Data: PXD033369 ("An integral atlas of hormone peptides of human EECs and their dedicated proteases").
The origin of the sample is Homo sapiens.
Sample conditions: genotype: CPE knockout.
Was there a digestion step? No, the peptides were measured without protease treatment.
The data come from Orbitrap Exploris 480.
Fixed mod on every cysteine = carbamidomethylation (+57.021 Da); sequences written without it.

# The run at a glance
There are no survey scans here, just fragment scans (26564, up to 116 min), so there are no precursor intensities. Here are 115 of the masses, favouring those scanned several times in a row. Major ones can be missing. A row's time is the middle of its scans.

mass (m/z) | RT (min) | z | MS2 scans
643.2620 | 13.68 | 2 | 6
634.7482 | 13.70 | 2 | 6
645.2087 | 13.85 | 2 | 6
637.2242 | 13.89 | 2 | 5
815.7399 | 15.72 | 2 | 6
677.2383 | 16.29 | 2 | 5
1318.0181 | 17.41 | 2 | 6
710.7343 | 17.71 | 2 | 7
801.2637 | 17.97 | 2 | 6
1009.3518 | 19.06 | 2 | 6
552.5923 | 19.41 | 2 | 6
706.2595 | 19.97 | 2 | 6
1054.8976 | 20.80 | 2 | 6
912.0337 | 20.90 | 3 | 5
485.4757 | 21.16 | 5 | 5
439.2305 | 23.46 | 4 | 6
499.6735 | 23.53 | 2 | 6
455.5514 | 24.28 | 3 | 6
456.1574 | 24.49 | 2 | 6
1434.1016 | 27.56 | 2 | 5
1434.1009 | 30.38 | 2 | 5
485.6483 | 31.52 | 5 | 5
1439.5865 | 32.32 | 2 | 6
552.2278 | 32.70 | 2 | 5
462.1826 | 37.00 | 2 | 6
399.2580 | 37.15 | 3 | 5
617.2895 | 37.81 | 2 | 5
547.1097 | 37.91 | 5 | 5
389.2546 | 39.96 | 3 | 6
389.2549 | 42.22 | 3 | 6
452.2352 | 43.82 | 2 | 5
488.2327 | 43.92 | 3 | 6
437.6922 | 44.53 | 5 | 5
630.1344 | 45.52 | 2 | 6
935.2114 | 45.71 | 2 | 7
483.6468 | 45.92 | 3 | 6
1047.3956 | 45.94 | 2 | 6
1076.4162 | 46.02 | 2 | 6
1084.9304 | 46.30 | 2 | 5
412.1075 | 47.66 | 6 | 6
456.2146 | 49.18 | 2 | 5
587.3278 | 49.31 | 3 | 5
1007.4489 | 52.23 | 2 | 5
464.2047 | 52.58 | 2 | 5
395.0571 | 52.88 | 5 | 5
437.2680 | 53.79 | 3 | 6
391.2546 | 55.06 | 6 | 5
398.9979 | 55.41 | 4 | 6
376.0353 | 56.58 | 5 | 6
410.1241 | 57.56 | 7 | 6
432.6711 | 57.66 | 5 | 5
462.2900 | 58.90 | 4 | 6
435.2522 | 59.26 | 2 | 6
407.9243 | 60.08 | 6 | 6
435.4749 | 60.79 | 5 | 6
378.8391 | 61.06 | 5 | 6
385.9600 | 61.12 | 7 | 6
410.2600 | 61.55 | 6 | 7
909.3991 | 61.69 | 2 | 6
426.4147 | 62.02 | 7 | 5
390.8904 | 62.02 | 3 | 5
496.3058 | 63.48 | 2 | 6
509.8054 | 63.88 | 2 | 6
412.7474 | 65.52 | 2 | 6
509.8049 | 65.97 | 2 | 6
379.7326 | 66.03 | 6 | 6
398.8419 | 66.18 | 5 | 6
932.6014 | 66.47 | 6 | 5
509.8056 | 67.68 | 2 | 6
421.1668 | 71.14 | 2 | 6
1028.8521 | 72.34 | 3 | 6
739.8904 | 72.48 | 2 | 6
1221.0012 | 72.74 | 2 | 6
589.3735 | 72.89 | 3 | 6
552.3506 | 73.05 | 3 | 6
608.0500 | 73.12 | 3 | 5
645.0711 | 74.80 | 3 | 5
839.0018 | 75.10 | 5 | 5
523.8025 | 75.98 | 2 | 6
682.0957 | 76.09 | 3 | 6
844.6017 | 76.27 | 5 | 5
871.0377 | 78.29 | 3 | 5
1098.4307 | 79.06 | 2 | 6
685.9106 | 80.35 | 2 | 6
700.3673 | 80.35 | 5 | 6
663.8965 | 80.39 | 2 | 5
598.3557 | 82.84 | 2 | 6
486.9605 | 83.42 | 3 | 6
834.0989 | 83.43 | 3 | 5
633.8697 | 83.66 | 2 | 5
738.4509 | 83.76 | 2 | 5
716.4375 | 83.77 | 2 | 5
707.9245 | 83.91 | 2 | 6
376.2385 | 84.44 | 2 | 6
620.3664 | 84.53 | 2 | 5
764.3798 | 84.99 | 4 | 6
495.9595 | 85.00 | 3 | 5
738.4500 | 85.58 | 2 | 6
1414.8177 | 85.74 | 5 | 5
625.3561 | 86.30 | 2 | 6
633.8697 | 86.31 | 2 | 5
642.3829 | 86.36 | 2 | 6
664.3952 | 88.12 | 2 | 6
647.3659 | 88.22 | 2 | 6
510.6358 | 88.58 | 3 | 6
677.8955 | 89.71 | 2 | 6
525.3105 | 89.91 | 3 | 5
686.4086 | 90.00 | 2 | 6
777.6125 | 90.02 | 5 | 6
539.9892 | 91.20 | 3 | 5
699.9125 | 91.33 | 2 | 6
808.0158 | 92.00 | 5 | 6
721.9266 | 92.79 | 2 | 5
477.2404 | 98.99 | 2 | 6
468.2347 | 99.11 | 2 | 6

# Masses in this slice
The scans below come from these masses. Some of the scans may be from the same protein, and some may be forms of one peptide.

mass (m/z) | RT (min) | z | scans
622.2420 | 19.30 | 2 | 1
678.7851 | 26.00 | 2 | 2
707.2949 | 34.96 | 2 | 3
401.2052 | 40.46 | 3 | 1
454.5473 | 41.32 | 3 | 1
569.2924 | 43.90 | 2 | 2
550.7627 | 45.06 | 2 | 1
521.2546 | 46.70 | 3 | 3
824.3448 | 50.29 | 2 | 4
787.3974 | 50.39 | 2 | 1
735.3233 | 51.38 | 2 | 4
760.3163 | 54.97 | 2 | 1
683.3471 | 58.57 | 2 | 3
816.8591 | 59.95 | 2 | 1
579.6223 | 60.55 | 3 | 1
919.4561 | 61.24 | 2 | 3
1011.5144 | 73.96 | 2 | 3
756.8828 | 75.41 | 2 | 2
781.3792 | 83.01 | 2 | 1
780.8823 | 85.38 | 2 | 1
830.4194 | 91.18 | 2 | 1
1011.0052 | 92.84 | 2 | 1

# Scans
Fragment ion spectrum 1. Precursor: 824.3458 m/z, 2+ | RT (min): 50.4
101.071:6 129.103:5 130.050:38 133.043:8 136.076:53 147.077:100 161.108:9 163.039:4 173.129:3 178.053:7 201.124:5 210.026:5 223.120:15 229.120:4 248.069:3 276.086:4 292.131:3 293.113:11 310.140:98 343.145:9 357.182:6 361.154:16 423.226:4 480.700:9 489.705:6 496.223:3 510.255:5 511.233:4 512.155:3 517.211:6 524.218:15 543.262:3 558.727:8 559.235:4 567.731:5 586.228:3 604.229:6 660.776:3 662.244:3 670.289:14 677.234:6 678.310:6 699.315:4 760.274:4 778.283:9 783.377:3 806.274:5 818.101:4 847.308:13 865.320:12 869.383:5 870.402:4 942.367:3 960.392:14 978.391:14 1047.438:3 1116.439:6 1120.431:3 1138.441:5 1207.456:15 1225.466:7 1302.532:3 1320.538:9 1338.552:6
Sequence: VEQCCTSICSLYQ (very high)
Protein: Insulin (INS, P01308)
Identified fragments:
101.071  immonium Q
130.050  y1-NH3
133.043  immonium C(cam)
136.076  immonium Y
147.077  y1
201.124  a2
229.120  b2
248.069  CS internal
292.131  y2-H2O
293.113  y2-NH3
310.140  y2
343.145  SIC-H2O internal
357.182  b3
361.154  SIC internal
423.226  y3
510.255  y4
517.211  b4
524.218  CSLY internal
670.289  y5
677.234  b5
760.274  b6-H2O
778.283  b6
783.377  y6
847.308  b7-H2O
865.320  b7
870.402  y7
960.392  b8-H2O
978.391  b8
1120.431  b9-H2O
1138.441  b9
1207.456  b10-H2O
1225.466  b10
1320.538  b11-H2O
1338.552  b11

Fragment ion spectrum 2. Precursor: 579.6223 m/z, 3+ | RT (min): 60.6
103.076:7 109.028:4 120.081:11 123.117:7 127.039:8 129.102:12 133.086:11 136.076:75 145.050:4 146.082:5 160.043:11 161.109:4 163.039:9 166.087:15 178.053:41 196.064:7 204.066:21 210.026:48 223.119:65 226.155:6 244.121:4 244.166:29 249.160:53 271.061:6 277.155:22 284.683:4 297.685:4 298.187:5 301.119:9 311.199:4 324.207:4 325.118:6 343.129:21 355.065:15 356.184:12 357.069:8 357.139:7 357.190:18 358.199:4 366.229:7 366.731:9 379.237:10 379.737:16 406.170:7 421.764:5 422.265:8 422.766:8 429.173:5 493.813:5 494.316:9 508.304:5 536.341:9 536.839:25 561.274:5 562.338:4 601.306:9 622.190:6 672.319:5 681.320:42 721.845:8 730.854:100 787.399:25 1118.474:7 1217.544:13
Sequence: YLVCGERGFFYTPK (high)
Protein: Insulin (INS, P01308) (or a close relative)
Identified fragments:
120.081  immonium F
129.102  y1-H2O
136.076  immonium Y
226.155  y2-H2O
244.166  y2
249.160  a2
277.155  b2
601.306  y10^2+
672.319  y11-H2O^2+
681.320  y11^2+
721.845  y12-H2O^2+
730.854  y12^2+
787.399  y13^2+

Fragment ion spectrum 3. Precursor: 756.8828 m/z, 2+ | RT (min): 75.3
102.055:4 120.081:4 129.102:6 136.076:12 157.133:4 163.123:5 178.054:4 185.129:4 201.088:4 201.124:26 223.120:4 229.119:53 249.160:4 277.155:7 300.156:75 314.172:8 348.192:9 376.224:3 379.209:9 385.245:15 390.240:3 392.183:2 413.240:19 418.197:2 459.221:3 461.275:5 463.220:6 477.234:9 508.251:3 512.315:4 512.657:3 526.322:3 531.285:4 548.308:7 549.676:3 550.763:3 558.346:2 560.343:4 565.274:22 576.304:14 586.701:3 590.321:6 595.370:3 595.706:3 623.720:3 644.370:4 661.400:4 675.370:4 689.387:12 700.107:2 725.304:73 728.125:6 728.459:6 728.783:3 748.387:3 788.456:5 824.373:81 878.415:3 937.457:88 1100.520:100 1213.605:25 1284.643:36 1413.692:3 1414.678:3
Sequence: VEALYLVCGERGF (very high)
Protein: Insulin (INS, P01308) (or a close relative)
Identified fragments:
102.055  immonium E
120.081  immonium F
136.076  immonium Y
157.133  AL-CO internal
185.129  AL internal
201.088  EA internal
201.124  a2
229.119  b2
249.160  LY-CO internal
277.155  LY internal
300.156  b3
314.172  EAL internal
348.192  ALY internal
376.224  YLV internal
379.209  y3
385.245  a4
390.240  LYL internal
413.240  b4
461.275  ALYL internal
477.234  EALY internal
508.251  y4
548.308  a5
550.763  y9^2+
565.274  y5
576.304  b5
689.387  b6
725.304  y6
788.456  b7
824.373  y7
937.457  y8
1100.520  y9
1213.605  y10
1284.643  y11
1413.692  y12

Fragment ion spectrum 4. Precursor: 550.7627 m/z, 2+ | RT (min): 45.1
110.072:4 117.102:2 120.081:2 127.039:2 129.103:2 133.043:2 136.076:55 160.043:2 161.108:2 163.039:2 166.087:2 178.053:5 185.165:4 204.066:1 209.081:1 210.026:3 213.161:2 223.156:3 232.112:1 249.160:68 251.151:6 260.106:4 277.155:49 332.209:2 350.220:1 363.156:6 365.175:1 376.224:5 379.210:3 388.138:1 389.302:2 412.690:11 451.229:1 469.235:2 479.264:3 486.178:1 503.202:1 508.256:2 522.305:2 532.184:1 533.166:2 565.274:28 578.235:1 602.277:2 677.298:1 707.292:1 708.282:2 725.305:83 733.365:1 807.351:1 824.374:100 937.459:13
Relative to scan 3, the neutral mass is about 412.24 Da lighter. Recurring here: scan 3's y3, y4, y5, y6, y7 and y8. Moved by the same mass: scan 3's b6 to 277.155 (b2 here), b7 to 376.224 (b3 here).
Sequence: YLVCGERGF (very high)
Protein: Insulin (INS, P01308) (or a close relative)
Identified fragments:
120.081  immonium F
133.043  immonium C(cam)
136.076  immonium Y
166.087  y1
185.165  LV-CO internal
213.161  LV internal
232.112  VC-CO internal
249.160  a2
260.106  VC internal
277.155  b2
363.156  y6^2+
376.224  b3
379.210  y3
412.690  y7^2+
469.235  y8^2+
503.202  CGER internal
508.256  y4
565.274  y5
707.292  y6-H2O
708.282  y6-NH3
725.305  y6
807.351  y7-NH3
824.374  y7
937.459  y8

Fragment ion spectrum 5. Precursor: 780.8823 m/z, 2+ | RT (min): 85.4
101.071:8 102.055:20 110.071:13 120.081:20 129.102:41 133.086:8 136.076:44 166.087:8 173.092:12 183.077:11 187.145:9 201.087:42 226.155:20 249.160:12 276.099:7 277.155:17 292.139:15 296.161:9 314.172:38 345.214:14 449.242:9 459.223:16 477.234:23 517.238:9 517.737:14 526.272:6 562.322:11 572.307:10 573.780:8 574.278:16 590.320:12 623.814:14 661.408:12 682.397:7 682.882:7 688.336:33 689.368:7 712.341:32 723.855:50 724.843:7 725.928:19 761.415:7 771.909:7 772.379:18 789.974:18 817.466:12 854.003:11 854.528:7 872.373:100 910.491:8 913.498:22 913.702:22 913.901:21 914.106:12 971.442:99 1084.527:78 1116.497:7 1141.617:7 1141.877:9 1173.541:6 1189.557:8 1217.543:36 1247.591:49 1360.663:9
Sequence: EALYLVCGERGFF (very high)
Protein: Insulin (INS, P01308) (or a close relative)
Identified fragments:
102.055  a1
120.081  immonium F
136.076  immonium Y
166.087  y1
173.092  a2
183.077  b2-H2O
201.087  b2
249.160  LY-CO internal
277.155  LY internal
296.161  b3-H2O
314.172  b3
449.242  a4
459.223  b4-H2O
477.234  b4
562.322  a5
572.307  b5-H2O
590.320  b5
712.341  y6
872.373  y7
971.442  y8
1084.527  y9
1247.591  y10
1360.663  y11

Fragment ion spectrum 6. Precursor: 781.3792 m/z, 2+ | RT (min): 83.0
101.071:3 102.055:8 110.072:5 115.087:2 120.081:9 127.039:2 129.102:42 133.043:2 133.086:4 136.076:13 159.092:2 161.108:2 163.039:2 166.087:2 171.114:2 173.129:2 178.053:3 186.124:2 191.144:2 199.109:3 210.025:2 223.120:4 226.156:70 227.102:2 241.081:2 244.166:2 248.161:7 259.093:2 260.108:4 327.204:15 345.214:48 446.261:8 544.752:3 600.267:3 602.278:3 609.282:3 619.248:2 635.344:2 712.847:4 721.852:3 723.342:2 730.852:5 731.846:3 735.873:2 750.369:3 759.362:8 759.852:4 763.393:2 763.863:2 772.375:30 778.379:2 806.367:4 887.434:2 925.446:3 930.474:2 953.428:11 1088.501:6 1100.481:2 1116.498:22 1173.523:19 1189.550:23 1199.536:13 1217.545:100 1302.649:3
Sequence: VCGERGFFYTPKT (very high)
Protein: Insulin (INS, P01308) (or a close relative)
Identified fragments:
102.055  y1-H2O
120.081  immonium F
133.043  immonium C(cam)
136.076  immonium Y
171.114  TP-CO internal
199.109  TP internal
226.156  PK internal
248.161  y2
260.108  b2
327.204  y3-H2O
345.214  y3
446.261  y4
600.267  b10-H2O^2+
602.278  b5
609.282  b10^2+
712.847  b12-H2O^2+
721.852  b12^2+
731.846  y12^2+
772.375  precursor-H2O^2+
806.367  b7
953.428  b8
1088.501  a9
1116.498  b9
1189.550  a10
1199.536  b10-H2O
1217.545  b10
1302.649  y11

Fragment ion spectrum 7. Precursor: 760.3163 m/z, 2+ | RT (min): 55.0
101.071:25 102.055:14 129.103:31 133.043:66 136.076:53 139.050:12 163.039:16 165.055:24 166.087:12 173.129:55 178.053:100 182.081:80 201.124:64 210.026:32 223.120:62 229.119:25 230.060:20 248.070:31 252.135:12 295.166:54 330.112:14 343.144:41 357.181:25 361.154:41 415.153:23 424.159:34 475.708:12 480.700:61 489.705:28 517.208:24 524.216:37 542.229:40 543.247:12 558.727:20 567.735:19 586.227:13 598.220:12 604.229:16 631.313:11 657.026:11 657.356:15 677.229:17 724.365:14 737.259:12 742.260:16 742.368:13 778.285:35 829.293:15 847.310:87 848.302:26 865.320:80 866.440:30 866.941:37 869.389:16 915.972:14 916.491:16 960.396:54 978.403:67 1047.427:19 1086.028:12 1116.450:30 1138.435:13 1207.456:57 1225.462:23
Relative to scan 1, this peptide measures about 128.06 Da lighter. Shared peaks include scan 1's b2, b3, b4, b6, b7, b8, b9 and b10. Moved by the same mass: that scan's y2 to 182.081 (y1 here), y3 to 295.166 (y2 here), y5 to 542.229 (y4 here).
Sequence: VEQCCTSICSLY (very high)
Protein: Insulin (INS, P01308)
Identified fragments:
101.071  immonium Q
102.055  immonium E
133.043  immonium C(cam)
136.076  immonium Y
182.081  y1
201.124  a2
229.119  b2
230.060  CS-H2O internal
248.070  CS internal
295.166  y2
343.144  SIC-H2O internal
357.181  b3
361.154  SIC internal
517.208  b4
524.216  y4-H2O
542.229  y4
778.285  b6
847.310  b7-H2O
865.320  b7
960.396  b8-H2O
978.403  b8
1138.435  b9
1207.456  b10-H2O
1225.462  b10

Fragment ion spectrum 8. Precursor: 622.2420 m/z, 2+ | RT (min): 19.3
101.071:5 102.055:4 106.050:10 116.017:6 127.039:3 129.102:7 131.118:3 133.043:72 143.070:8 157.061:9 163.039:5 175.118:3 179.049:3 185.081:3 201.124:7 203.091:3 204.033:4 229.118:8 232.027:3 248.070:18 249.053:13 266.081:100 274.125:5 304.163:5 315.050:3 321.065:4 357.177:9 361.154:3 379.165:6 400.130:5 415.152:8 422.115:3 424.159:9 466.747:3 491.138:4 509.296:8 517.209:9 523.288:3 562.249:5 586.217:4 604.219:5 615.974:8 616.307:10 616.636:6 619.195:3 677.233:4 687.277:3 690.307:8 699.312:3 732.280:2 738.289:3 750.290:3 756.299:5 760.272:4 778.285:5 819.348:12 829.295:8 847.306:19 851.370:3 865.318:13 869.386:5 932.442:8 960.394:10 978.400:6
Against scan 7, the neutral mass is about 276.15 Da lighter. Recurring here: that scan's b2, b3, b4, b6, b7 and b8. Shifted by that mass: that scan's y4 to 266.081 (y2 here).
Sequence: VEQCCTSICS (very high)
Protein: Insulin (INS, P01308)
Identified fragments:
101.071  immonium Q
102.055  immonium E
106.050  y1
133.043  immonium C(cam)
201.124  a2
229.118  b2
248.070  y2-H2O
266.081  y2
274.125  IC internal
357.177  b3
361.154  y3-H2O
379.165  y3
422.115  CCT internal
517.209  b4
677.233  b5
750.290  a6
760.272  b6-H2O
778.285  b6
847.306  b7-H2O
865.318  b7
960.394  b8-H2O
978.400  b8

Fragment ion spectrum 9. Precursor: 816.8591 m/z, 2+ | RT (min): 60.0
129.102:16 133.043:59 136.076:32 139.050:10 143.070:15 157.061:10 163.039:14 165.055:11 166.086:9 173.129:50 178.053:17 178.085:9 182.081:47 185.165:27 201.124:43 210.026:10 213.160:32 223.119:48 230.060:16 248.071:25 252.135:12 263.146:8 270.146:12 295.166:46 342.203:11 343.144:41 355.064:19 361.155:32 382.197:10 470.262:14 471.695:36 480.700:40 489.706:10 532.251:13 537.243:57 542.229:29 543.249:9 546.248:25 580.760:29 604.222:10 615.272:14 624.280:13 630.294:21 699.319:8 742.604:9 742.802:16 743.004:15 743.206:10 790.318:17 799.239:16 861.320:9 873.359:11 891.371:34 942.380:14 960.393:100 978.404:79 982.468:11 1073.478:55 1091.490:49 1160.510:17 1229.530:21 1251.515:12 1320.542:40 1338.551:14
Relative to scan 7, this peptide measures about 113.09 Da heavier. The peaks in common include scan 7's y1, y2 and y4. Shifted by that mass: that scan's b2 to 342.203 (b3 here), b3 to 470.262 (b4 here), b4 to 630.294 (b5 here), b6 to 891.371 (b7 here), b7 to 978.404 (b8 here).
Sequence: IVEQCCTSICSLY (very high)
Protein: Insulin (INS, P01308)
Identified fragments:
133.043  immonium C(cam)
136.076  immonium Y
173.129  SI-CO internal
182.081  y1
185.165  a2
201.124  SI internal
213.160  b2
230.060  CS-H2O internal
248.071  CS internal
295.166  y2
342.203  b3
343.144  SIC-H2O internal
361.155  SIC internal
382.197  y3
470.262  b4
542.229  y4
630.294  b5
790.318  b6
873.359  b7-H2O
891.371  b7
960.393  b8-H2O
978.404  b8
1073.478  b9-H2O
1091.490  b9
1251.515  b10
1320.542  b11-H2O
1338.551  b11

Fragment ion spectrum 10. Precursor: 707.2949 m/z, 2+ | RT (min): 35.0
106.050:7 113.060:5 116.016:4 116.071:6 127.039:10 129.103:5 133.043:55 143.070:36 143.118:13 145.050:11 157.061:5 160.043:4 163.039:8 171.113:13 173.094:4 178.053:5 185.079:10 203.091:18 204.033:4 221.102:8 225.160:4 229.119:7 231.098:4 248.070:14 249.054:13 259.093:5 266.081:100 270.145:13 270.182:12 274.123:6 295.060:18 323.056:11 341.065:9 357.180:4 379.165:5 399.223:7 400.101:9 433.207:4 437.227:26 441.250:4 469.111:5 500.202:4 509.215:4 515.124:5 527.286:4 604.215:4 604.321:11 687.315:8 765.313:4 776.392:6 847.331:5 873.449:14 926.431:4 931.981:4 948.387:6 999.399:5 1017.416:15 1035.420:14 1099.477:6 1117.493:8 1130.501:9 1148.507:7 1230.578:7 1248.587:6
Against scan 8, this peptide measures about 170.11 Da heavier. The peaks in common include scan 8's y1, y2 and y3. Moved by the same mass: that scan's b2 to 399.223 (b4 here), b3 to 527.286 (b5 here), b4 to 687.315 (b6 here), b5 to 847.331 (b7 here), b6 to 948.387 (b8 here).
Sequence: GIVEQCCTSICS (very high)
Protein: Insulin (INS, P01308)
Identified fragments:
106.050  y1
133.043  immonium C(cam)
143.118  a2
171.113  b2
248.070  y2-H2O
266.081  y2
270.182  b3
357.180  VEQ internal
379.165  y3
399.223  b4
527.286  b5
687.315  b6
847.331  b7
948.387  b8
1017.416  b9-H2O
1035.420  b9
1130.501  b10-H2O
1148.507  b10
Likely interfering peptide: EEATNTHPPASLPSQKYPGP [z=3] - y1 116.071, b2 259.093, y3 270.145, y4 433.207, y7 776.392, y8 873.449, b12 1248.587

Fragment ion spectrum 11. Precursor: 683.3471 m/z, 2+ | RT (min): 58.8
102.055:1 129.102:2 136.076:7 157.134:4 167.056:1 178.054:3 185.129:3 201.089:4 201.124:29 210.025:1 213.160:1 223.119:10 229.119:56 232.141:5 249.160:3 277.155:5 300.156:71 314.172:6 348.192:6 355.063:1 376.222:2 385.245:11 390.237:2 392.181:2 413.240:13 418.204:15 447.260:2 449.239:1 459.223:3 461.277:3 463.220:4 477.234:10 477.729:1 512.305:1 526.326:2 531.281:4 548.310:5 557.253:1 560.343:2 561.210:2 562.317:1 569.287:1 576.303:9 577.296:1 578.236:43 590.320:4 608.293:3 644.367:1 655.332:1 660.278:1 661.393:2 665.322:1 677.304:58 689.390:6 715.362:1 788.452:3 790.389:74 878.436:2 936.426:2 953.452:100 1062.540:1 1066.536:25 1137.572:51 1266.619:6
Compared with scan 3, this peptide measures about 147.07 Da lighter. The peaks in common include that scan's b2, b3, b4, b5, b6 and b7. Shifted by that mass: that scan's y3 to 232.141 (y2 here), y5 to 418.204 (y4 here), y6 to 578.236 (y5 here), y7 to 677.304 (y6 here), y8 to 790.389 (y7 here).
Sequence: VEALYLVCGERG (very high)
Protein: Insulin (INS, P01308) (or a close relative)
Identified fragments:
102.055  immonium E
136.076  immonium Y
157.134  AL-CO internal
185.129  AL internal
201.089  EA internal
201.124  a2
213.160  LV internal
229.119  b2
232.141  y2
249.160  LY-CO internal
277.155  LY internal
300.156  b3
314.172  EAL internal
348.192  ALY internal
376.222  YLV internal
385.245  a4
390.237  LYL internal
413.240  b4
418.204  y4
461.277  ALYL internal
477.234  y8^2+
548.310  a5
561.210  y5-NH3
569.287  y10^2+
576.303  b5
578.236  y5
660.278  y6-NH3
661.393  a6
677.304  y6
689.390  b6
788.452  b7
790.389  y7
936.426  y8-NH3
953.452  y8
1066.536  y9
1137.572  y10
1266.619  y11

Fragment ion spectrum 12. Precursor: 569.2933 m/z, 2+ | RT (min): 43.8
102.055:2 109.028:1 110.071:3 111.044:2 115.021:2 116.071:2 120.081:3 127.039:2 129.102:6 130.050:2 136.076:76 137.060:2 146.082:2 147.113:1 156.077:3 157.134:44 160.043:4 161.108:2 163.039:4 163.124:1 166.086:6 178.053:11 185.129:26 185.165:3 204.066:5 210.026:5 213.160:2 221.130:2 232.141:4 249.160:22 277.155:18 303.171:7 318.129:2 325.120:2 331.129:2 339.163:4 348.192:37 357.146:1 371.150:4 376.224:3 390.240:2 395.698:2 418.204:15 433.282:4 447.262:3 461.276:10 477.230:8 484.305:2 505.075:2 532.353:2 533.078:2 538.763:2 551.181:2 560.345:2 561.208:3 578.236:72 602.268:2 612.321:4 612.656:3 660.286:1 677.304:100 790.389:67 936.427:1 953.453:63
Relative to scan 11, the neutral mass is about 228.11 Da lighter. Shared peaks include that scan's y2, y4, y5, y6, y7, y8 and y8^2+. Shifted by that mass: that scan's b4 to 185.129 (b2 here), b5 to 348.192 (b3 here), b6 to 461.276 (b4 here), b7 to 560.345 (b5 here).
Sequence: ALYLVCGERG (very high)
Protein: Insulin (INS, P01308) (or a close relative)
Identified fragments:
102.055  immonium E
136.076  immonium Y
157.134  a2
185.129  b2
185.165  LV-CO internal
213.160  LV internal
232.141  y2
249.160  LY-CO internal
277.155  LY internal
348.192  b3
376.224  YLV internal
390.240  LYL internal
395.698  y7^2+
418.204  y4
433.282  a4
461.276  b4
477.230  y8^2+
532.353  a5
560.345  b5
561.208  y5-NH3
578.236  y5
677.304  y6
790.389  y7
936.427  y8-NH3
953.453  y8

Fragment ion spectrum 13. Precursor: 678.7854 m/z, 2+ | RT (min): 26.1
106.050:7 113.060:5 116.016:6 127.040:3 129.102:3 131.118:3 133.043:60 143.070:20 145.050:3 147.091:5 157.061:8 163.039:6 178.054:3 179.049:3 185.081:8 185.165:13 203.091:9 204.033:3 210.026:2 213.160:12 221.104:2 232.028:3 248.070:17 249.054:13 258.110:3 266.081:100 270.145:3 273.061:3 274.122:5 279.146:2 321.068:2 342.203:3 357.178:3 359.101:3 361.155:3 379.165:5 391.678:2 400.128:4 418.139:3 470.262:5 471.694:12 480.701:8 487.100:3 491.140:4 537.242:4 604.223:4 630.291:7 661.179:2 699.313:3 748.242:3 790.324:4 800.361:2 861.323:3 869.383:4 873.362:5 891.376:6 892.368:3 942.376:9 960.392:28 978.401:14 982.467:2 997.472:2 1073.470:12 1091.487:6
Compared with scan 10, the neutral mass is about 57.02 Da lighter. Recurring here: scan 10's y1, y2 and y3. Shifted by that mass: scan 10's b3 to 213.160 (b2 here), b4 to 342.203 (b3 here), b5 to 470.262 (b4 here), b6 to 630.291 (b5 here), b7 to 790.324 (b6 here).
Sequence: IVEQCCTSICS (very high)
Protein: Insulin (INS, P01308)
Identified fragments:
106.050  y1
133.043  immonium C(cam)
185.165  a2
213.160  b2
248.070  y2-H2O
258.110  EQ internal
266.081  y2
274.122  IC internal
321.068  CC internal
342.203  b3
357.178  VEQ internal
361.155  y3-H2O
379.165  y3
400.128  EQC-H2O internal
418.139  EQC internal
470.262  b4
630.291  b5
790.324  b6
873.362  b7-H2O
891.376  b7
960.392  b8-H2O
978.401  b8
1073.470  b9-H2O
1091.487  b9

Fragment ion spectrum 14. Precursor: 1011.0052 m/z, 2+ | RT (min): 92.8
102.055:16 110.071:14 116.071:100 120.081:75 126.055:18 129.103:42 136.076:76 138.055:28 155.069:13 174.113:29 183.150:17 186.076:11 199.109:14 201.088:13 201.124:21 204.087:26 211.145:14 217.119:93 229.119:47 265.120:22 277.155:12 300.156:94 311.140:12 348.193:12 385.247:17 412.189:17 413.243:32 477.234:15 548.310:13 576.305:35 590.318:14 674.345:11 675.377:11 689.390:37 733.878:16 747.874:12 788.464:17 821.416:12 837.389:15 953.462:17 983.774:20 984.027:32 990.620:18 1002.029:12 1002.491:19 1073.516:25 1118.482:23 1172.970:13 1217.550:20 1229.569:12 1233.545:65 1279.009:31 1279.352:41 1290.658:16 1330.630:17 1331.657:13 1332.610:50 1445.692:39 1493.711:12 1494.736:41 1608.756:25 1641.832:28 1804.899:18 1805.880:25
Relative to scan 3, the neutral mass is about 508.24 Da heavier. Shared peaks include scan 3's b2, b3, b4, b5, b6 and b7. Shifted by that mass: scan 3's y5 to 1073.516 (y9 here), y6 to 1233.545 (y10 here), y7 to 1332.610 (y11 here), y8 to 1445.692 (y12 here), y9 to 1608.756 (y13 here).
Sequence: VEALYLVCGERGFFYTP (high)
Protein: Insulin (INS, P01308) (or a close relative)
Identified fragments:
102.055  immonium E
116.071  y1
120.081  immonium F
136.076  immonium Y
199.109  y2-H2O
201.088  EA internal
201.124  a2
217.119  y2
229.119  b2
265.120  YT internal
277.155  LY internal
300.156  b3
311.140  FY internal
348.193  ALY internal
385.247  a4
412.189  FYT internal
413.243  b4
477.234  EALY internal
548.310  a5
576.305  b5
674.345  b12^2+
689.390  b6
747.874  b13^2+
788.464  b7
821.416  b14^2+
953.462  b16^2+
1002.491  precursor-NH3^2+
1073.516  y9
1233.545  y10
1290.658  b11
1330.630  b12-NH3
1332.610  y11
1445.692  y12
1494.736  b13
1608.756  y13
1641.832  b14
1804.899  b15

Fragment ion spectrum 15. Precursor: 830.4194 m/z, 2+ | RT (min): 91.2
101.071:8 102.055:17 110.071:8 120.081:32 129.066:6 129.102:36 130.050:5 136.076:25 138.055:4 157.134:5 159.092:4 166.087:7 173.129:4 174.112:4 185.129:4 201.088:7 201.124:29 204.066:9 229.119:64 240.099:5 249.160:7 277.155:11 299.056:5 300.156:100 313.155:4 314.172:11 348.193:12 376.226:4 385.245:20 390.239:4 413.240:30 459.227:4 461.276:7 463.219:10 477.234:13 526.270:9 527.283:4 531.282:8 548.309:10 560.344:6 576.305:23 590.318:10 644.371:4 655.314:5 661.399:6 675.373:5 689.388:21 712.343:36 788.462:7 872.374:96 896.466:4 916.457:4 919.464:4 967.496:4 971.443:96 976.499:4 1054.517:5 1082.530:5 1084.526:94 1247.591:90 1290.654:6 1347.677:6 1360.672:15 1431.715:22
Relative to scan 5, the neutral mass is about 99.07 Da heavier. The peaks in common include scan 5's y1, y6, y7, y8, y9, y10 and y11. Shifted by that mass: that scan's b2 to 300.156 (b3 here), b3 to 413.240 (b4 here), b4 to 576.305 (b5 here), b5 to 689.388 (b6 here).
Sequence: VEALYLVCGERGFF (very high)
Protein: Insulin (INS, P01308) (or a close relative)
Identified fragments:
102.055  immonium E
120.081  immonium F
136.076  immonium Y
157.134  AL-CO internal
166.087  y1
185.129  AL internal
201.088  EA internal
201.124  a2
229.119  b2
249.160  LY-CO internal
277.155  LY internal
300.156  b3
313.155  y2
314.172  EAL internal
348.193  ALY internal
376.226  YLV internal
385.245  a4
390.239  LYL internal
413.240  b4
461.276  ALYL internal
477.234  EALY internal
548.309  a5
576.305  b5
689.388  b6
712.343  y6
788.462  b7
872.374  y7
971.443  y8
1084.526  y9
1247.591  y10
1290.654  b11
1347.677  b12
1360.672  y11
1431.715  y12

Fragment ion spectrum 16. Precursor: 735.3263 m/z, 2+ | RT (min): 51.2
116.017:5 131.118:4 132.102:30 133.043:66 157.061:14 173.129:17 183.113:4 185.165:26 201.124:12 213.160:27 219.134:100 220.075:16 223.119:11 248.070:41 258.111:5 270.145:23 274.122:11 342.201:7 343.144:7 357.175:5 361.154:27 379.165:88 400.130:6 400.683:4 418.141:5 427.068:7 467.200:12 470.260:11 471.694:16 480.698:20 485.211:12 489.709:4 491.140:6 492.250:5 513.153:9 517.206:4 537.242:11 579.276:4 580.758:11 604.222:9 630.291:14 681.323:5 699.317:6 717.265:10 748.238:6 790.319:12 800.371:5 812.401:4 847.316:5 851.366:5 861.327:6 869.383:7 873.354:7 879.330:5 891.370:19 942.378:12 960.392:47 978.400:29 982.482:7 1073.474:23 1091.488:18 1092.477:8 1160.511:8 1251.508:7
Against scan 13, the neutral mass is about 113.08 Da heavier. Recurring here: scan 13's b2, b3, b4, b5, b6, b7, b8 and b9. Shifted by that mass: that scan's y1 to 219.134 (y2 here), y2 to 379.165 (y3 here), y3 to 492.250 (y4 here).
Sequence: IVEQCCTSICSL (very high)
Protein: Insulin (INS, P01308)
Identified fragments:
132.102  y1
133.043  immonium C(cam)
185.165  a2
201.124  y2-H2O
213.160  b2
219.134  y2
220.075  CS-CO internal
248.070  CS internal
258.111  EQ internal
274.122  IC internal
342.201  b3
357.175  VEQ internal
361.154  y3-H2O
379.165  y3
400.130  EQC-H2O internal
418.141  EQC internal
470.260  b4
492.250  y4
517.206  VEQC internal
579.276  y5
630.291  b5
790.319  b6
873.354  b7-H2O
891.370  b7
960.392  b8-H2O
978.400  b8
1073.474  b9-H2O
1091.488  b9
1251.508  b10

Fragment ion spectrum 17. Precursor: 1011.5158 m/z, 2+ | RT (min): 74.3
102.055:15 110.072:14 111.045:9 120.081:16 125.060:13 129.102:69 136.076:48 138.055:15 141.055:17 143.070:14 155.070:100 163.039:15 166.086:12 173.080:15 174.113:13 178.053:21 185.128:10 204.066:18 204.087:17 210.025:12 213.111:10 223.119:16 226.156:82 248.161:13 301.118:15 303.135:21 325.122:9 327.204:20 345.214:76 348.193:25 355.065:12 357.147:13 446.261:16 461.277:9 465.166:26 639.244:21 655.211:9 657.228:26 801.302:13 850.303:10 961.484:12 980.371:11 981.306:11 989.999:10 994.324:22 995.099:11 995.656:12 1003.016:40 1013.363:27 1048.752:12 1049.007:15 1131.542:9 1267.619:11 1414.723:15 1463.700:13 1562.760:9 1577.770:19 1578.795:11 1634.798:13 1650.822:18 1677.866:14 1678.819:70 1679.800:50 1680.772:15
Compared with scan 6, the neutral mass is about 460.27 Da heavier. Shared peaks include that scan's y2, y3 and y4.
Sequence: ALYLVCGERGFFYTPKT (high)
Protein: Insulin (INS, P01308) (or a close relative)
Identified fragments:
102.055  y1-H2O
120.081  immonium F
136.076  immonium Y
185.128  b2
248.161  y2
327.204  y3-H2O
345.214  y3
348.193  b3
446.261  y4
461.277  b4

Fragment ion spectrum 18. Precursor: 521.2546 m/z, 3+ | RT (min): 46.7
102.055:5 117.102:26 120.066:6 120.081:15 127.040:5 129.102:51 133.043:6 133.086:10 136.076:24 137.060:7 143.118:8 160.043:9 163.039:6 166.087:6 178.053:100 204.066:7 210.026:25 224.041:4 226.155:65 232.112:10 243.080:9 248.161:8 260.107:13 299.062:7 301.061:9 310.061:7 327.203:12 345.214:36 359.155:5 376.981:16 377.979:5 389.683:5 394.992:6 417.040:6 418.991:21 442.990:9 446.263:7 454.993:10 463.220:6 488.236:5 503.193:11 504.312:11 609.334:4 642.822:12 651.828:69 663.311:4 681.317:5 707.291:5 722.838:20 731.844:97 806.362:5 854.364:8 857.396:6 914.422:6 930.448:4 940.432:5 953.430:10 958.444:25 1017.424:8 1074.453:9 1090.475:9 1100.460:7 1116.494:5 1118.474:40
Same neutral mass as scan 6, at another charge, but 36 min earlier. The peaks in common include scan 6's b2, b7, b8, b9, y2, y3, y4 and y12^2+.
Sequence: VCGERGFFYTPKT (very high)
Protein: Insulin (INS, P01308) (or a close relative)
Identified fragments:
102.055  y1-H2O
120.066  y1
120.081  immonium F
133.043  immonium C(cam)
136.076  immonium Y
232.112  a2
248.161  y2
260.107  b2
327.203  y3-H2O
345.214  y3
446.263  y4
642.822  y11-H2O^2+
651.828  y11^2+
722.838  y12-H2O^2+
731.844  y12^2+
806.362  b7
953.430  b8
1116.494  b9

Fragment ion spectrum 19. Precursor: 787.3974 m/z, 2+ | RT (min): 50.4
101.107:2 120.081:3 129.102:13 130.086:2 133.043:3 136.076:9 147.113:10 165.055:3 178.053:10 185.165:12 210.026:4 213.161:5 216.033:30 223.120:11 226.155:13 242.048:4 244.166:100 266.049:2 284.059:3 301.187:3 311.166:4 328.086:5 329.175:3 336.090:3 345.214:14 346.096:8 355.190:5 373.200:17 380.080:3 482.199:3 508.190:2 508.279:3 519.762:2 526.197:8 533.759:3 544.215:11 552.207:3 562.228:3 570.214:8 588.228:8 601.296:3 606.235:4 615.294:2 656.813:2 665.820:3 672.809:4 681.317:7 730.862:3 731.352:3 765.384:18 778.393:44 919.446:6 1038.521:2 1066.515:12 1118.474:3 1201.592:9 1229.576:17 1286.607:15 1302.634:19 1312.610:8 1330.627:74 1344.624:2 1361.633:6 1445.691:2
Relative to scan 2, the neutral mass is about 163.06 Da lighter. The peaks in common include that scan's y2, y10^2+, y11^2+ and y12^2+.
Sequence: LVCGERGFFYTPK (very high)
Protein: Insulin (INS, P01308) (or a close relative)
Identified fragments:
101.107  immonium K
120.081  immonium F
129.102  y1-H2O
130.086  y1-NH3
133.043  immonium C(cam)
136.076  immonium Y
147.113  y1
185.165  a2
213.161  b2
226.155  y2-H2O
244.166  y2
345.214  y3
508.279  y4
533.759  b9^2+
601.296  y10^2+
615.294  b10^2+
656.813  b11-H2O^2+
665.820  b11^2+
672.809  y11-NH3^2+
681.317  y11^2+
730.862  y12^2+
778.393  precursor-H2O^2+
919.446  b8
1038.521  a9
1066.515  b9
1201.592  y10
1229.576  b10
1302.634  a11
1312.610  b11-H2O
1330.627  b11
1344.624  y11-NH3
1361.633  y11

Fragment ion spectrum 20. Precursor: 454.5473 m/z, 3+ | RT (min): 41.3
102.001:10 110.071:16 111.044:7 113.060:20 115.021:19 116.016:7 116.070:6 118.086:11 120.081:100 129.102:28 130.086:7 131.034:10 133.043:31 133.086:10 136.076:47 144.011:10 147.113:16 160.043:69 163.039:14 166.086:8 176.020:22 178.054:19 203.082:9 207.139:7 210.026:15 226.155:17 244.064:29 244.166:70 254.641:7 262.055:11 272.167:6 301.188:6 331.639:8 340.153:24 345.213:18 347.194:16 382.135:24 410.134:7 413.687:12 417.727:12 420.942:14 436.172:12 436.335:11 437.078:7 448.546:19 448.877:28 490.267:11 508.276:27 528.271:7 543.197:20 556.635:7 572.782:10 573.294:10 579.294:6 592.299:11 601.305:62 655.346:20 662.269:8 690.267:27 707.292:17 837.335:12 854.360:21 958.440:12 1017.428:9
Relative to scan 19, this peptide measures about 212.16 Da lighter. Shared peaks include scan 19's y1, y2, y3, y4 and y10^2+. Shifted by that mass: scan 19's b8 to 707.292 (b6 here), b9 to 854.360 (b7 here), b10 to 1017.428 (b8 here).
Sequence: CGERGFFYTPK (very high)
Protein: Insulin (INS, P01308) (or a close relative)
Identified fragments:
120.081  immonium F
129.102  y1-H2O
130.086  y1-NH3
133.043  a1
136.076  immonium Y
147.113  y1
226.155  y2-H2O
244.166  y2
254.641  y4^2+
345.213  y3
448.546  precursor-H2O^3+
448.877  precursor-NH3^3+
490.267  y4-H2O
508.276  y4
543.197  b5-NH3
592.299  y10-H2O^2+
601.305  y10^2+
655.346  y5
690.267  b6-NH3
707.292  b6
837.335  b7-NH3
854.360  b7
1017.428  b8

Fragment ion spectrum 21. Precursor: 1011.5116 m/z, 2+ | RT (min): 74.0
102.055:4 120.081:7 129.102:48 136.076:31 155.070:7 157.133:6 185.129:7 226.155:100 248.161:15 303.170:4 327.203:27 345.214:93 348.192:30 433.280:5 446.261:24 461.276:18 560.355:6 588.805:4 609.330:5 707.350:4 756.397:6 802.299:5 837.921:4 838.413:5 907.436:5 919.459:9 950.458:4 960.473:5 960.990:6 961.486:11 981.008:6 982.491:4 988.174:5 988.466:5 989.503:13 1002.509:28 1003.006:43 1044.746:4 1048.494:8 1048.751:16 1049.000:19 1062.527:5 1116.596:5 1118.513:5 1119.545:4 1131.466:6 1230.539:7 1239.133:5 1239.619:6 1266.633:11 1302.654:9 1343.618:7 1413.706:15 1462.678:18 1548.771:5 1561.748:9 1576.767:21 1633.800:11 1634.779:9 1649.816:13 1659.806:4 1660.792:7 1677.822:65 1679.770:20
Same precursor as scan 17 and at about the same time. Recurring here: scan 17's b2, b3, b4, y2, y3 and y4.
Sequence: ALYLVCGERGFFYTPKT (very high)
Protein: Insulin (INS, P01308) (or a close relative)
Identified fragments:
102.055  y1-H2O
120.081  immonium F
136.076  immonium Y
157.133  a2
185.129  b2
226.155  PK internal
248.161  y2
327.203  y3-H2O
345.214  y3
348.192  b3
433.280  a4
446.261  y4
461.276  b4
560.355  b5
609.330  y5
707.350  b12^2+
756.397  y6
837.921  y14^2+
919.459  y15^2+
960.473  y8
1002.509  precursor-H2O^2+
1003.006  precursor-NH3^2+
1062.527  b9
1116.596  y9
1119.545  b10
1266.633  b11
1302.654  y11
1413.706  b12
1462.678  y12
1548.771  a13
1561.748  y13
1576.767  b13
1649.816  a14
1659.806  b14-H2O
1660.792  b14-NH3
1677.822  b14

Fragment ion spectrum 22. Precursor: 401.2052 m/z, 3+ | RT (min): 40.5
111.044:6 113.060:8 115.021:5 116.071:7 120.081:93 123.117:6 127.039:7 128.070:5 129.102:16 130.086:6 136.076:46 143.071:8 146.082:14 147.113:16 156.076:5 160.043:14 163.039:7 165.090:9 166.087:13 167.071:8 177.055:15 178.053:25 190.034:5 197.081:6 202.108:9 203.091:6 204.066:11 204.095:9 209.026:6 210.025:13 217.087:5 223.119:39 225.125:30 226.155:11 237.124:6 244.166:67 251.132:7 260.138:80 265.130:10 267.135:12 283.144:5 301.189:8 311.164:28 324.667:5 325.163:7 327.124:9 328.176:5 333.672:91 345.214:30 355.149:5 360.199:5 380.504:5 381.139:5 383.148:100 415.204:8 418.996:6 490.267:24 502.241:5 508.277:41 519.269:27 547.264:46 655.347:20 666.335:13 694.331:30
Relative to scan 20, the neutral mass is about 160.03 Da lighter. The peaks in common include that scan's y1, y2, y3, y4 and y5. Shifted by that mass: scan 20's b6 to 547.264 (b5 here), b7 to 694.331 (b6 here).
Sequence: GERGFFYTPK (very high)
Protein: Insulin (INS, P01308) (or a close relative)
Identified fragments:
120.081  immonium F
129.102  y1-H2O
130.086  y1-NH3
136.076  immonium Y
147.113  y1
226.155  y2-H2O
244.166  y2
265.130  b5-H2O^2+
325.163  b3-H2O
328.176  y5^2+
345.214  y3
490.267  y4-H2O
508.277  y4
519.269  a5
547.264  b5
655.347  y5
666.335  a6
694.331  b6

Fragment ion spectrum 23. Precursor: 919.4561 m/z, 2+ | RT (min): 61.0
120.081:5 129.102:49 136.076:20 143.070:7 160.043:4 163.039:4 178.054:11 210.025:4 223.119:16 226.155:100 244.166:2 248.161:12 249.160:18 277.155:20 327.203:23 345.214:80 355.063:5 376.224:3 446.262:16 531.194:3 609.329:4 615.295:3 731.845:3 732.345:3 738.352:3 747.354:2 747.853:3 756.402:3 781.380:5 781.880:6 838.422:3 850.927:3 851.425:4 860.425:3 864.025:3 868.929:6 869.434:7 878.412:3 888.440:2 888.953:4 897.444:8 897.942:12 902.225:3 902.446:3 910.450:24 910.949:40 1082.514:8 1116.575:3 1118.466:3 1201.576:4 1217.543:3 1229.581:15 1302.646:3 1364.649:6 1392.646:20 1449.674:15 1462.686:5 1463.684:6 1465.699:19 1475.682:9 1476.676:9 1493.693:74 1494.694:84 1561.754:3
Relative to scan 2, this peptide measures about 101.05 Da heavier. Shared peaks include scan 2's b2. Moved by the same mass, divided by the ion's charge: scan 2's y2 to 345.214 (y3 here), y11^2+ to 731.845 (y12^2+ here), y12^2+ to 781.380 (y13^2+ here).
Sequence: YLVCGERGFFYTPKT (very high)
Protein: Insulin (INS, P01308) (or a close relative)
Identified fragments:
120.081  immonium F
136.076  immonium Y
226.155  PK internal
248.161  y2
249.160  a2
277.155  b2
327.203  y3-H2O
345.214  y3
376.224  b3
446.262  y4
609.329  y5
615.295  b10^2+
731.845  y12^2+
732.345  y12^2+ iso1
738.352  b12-H2O^2+
747.354  b12^2+
747.853  b12^2+ iso1
756.402  y6
781.380  y13^2+
781.880  y13^2+ iso1
850.927  b14-H2O^2+
851.425  b14-H2O^2+ iso1
910.450  precursor-H2O^2+
910.949  precursor-NH3^2+
1082.514  b9
1229.581  b10
1302.646  y11
1364.649  a11
1392.646  b11
1462.686  y12
1463.684  y12 iso1
1465.699  a12
1475.682  b12-H2O
1476.676  b12-NH3
1493.693  b12
1494.694  b12 iso1
1561.754  y13

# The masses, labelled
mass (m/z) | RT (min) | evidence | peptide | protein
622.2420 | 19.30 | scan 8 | VEQCCTSICS | INS
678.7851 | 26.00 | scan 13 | IVEQCCTSICS | INS
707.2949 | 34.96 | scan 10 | GIVEQCCTSICS | INS
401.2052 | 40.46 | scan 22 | GERGFFYTPK | INS (or a close relative)
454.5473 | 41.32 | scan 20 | CGERGFFYTPK | INS (or a close relative)
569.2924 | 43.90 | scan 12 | ALYLVCGERG | INS (or a close relative)
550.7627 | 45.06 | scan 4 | YLVCGERGF | INS (or a close relative)
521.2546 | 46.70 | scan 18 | VCGERGFFYTPKT | INS (or a close relative)
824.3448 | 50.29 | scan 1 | VEQCCTSICSLYQ | INS
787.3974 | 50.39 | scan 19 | LVCGERGFFYTPK | INS (or a close relative)
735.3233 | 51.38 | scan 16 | IVEQCCTSICSL | INS
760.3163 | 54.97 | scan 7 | VEQCCTSICSLY | INS
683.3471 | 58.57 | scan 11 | VEALYLVCGERG | INS (or a close relative)
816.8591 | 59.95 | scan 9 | IVEQCCTSICSLY | INS
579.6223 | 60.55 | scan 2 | YLVCGERGFFYTPK | INS (or a close relative)
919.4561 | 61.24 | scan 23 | YLVCGERGFFYTPKT | INS (or a close relative)
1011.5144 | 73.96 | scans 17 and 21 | ALYLVCGERGFFYTPKT | INS (or a close relative)
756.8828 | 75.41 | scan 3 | VEALYLVCGERGF | INS (or a close relative)
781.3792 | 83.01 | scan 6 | VCGERGFFYTPKT | INS (or a close relative)
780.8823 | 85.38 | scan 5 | EALYLVCGERGFF | INS (or a close relative)
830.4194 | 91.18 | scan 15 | VEALYLVCGERGFF | INS (or a close relative)
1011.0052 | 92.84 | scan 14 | VEALYLVCGERGFFYTP | INS (or a close relative)

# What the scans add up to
- Scans 1, 2, 3, 4, 5, 6, 7, 8, 9, 10, 11, 12, 13, 14, 15, 16, 17, 18, 19, 20, 21, 22 and 23: 21 peptides of Insulin (INS, P01308). These scans cover residues 36-54 and 90-104 of its 110 residues. 14 of the peptides could also come from a close relative.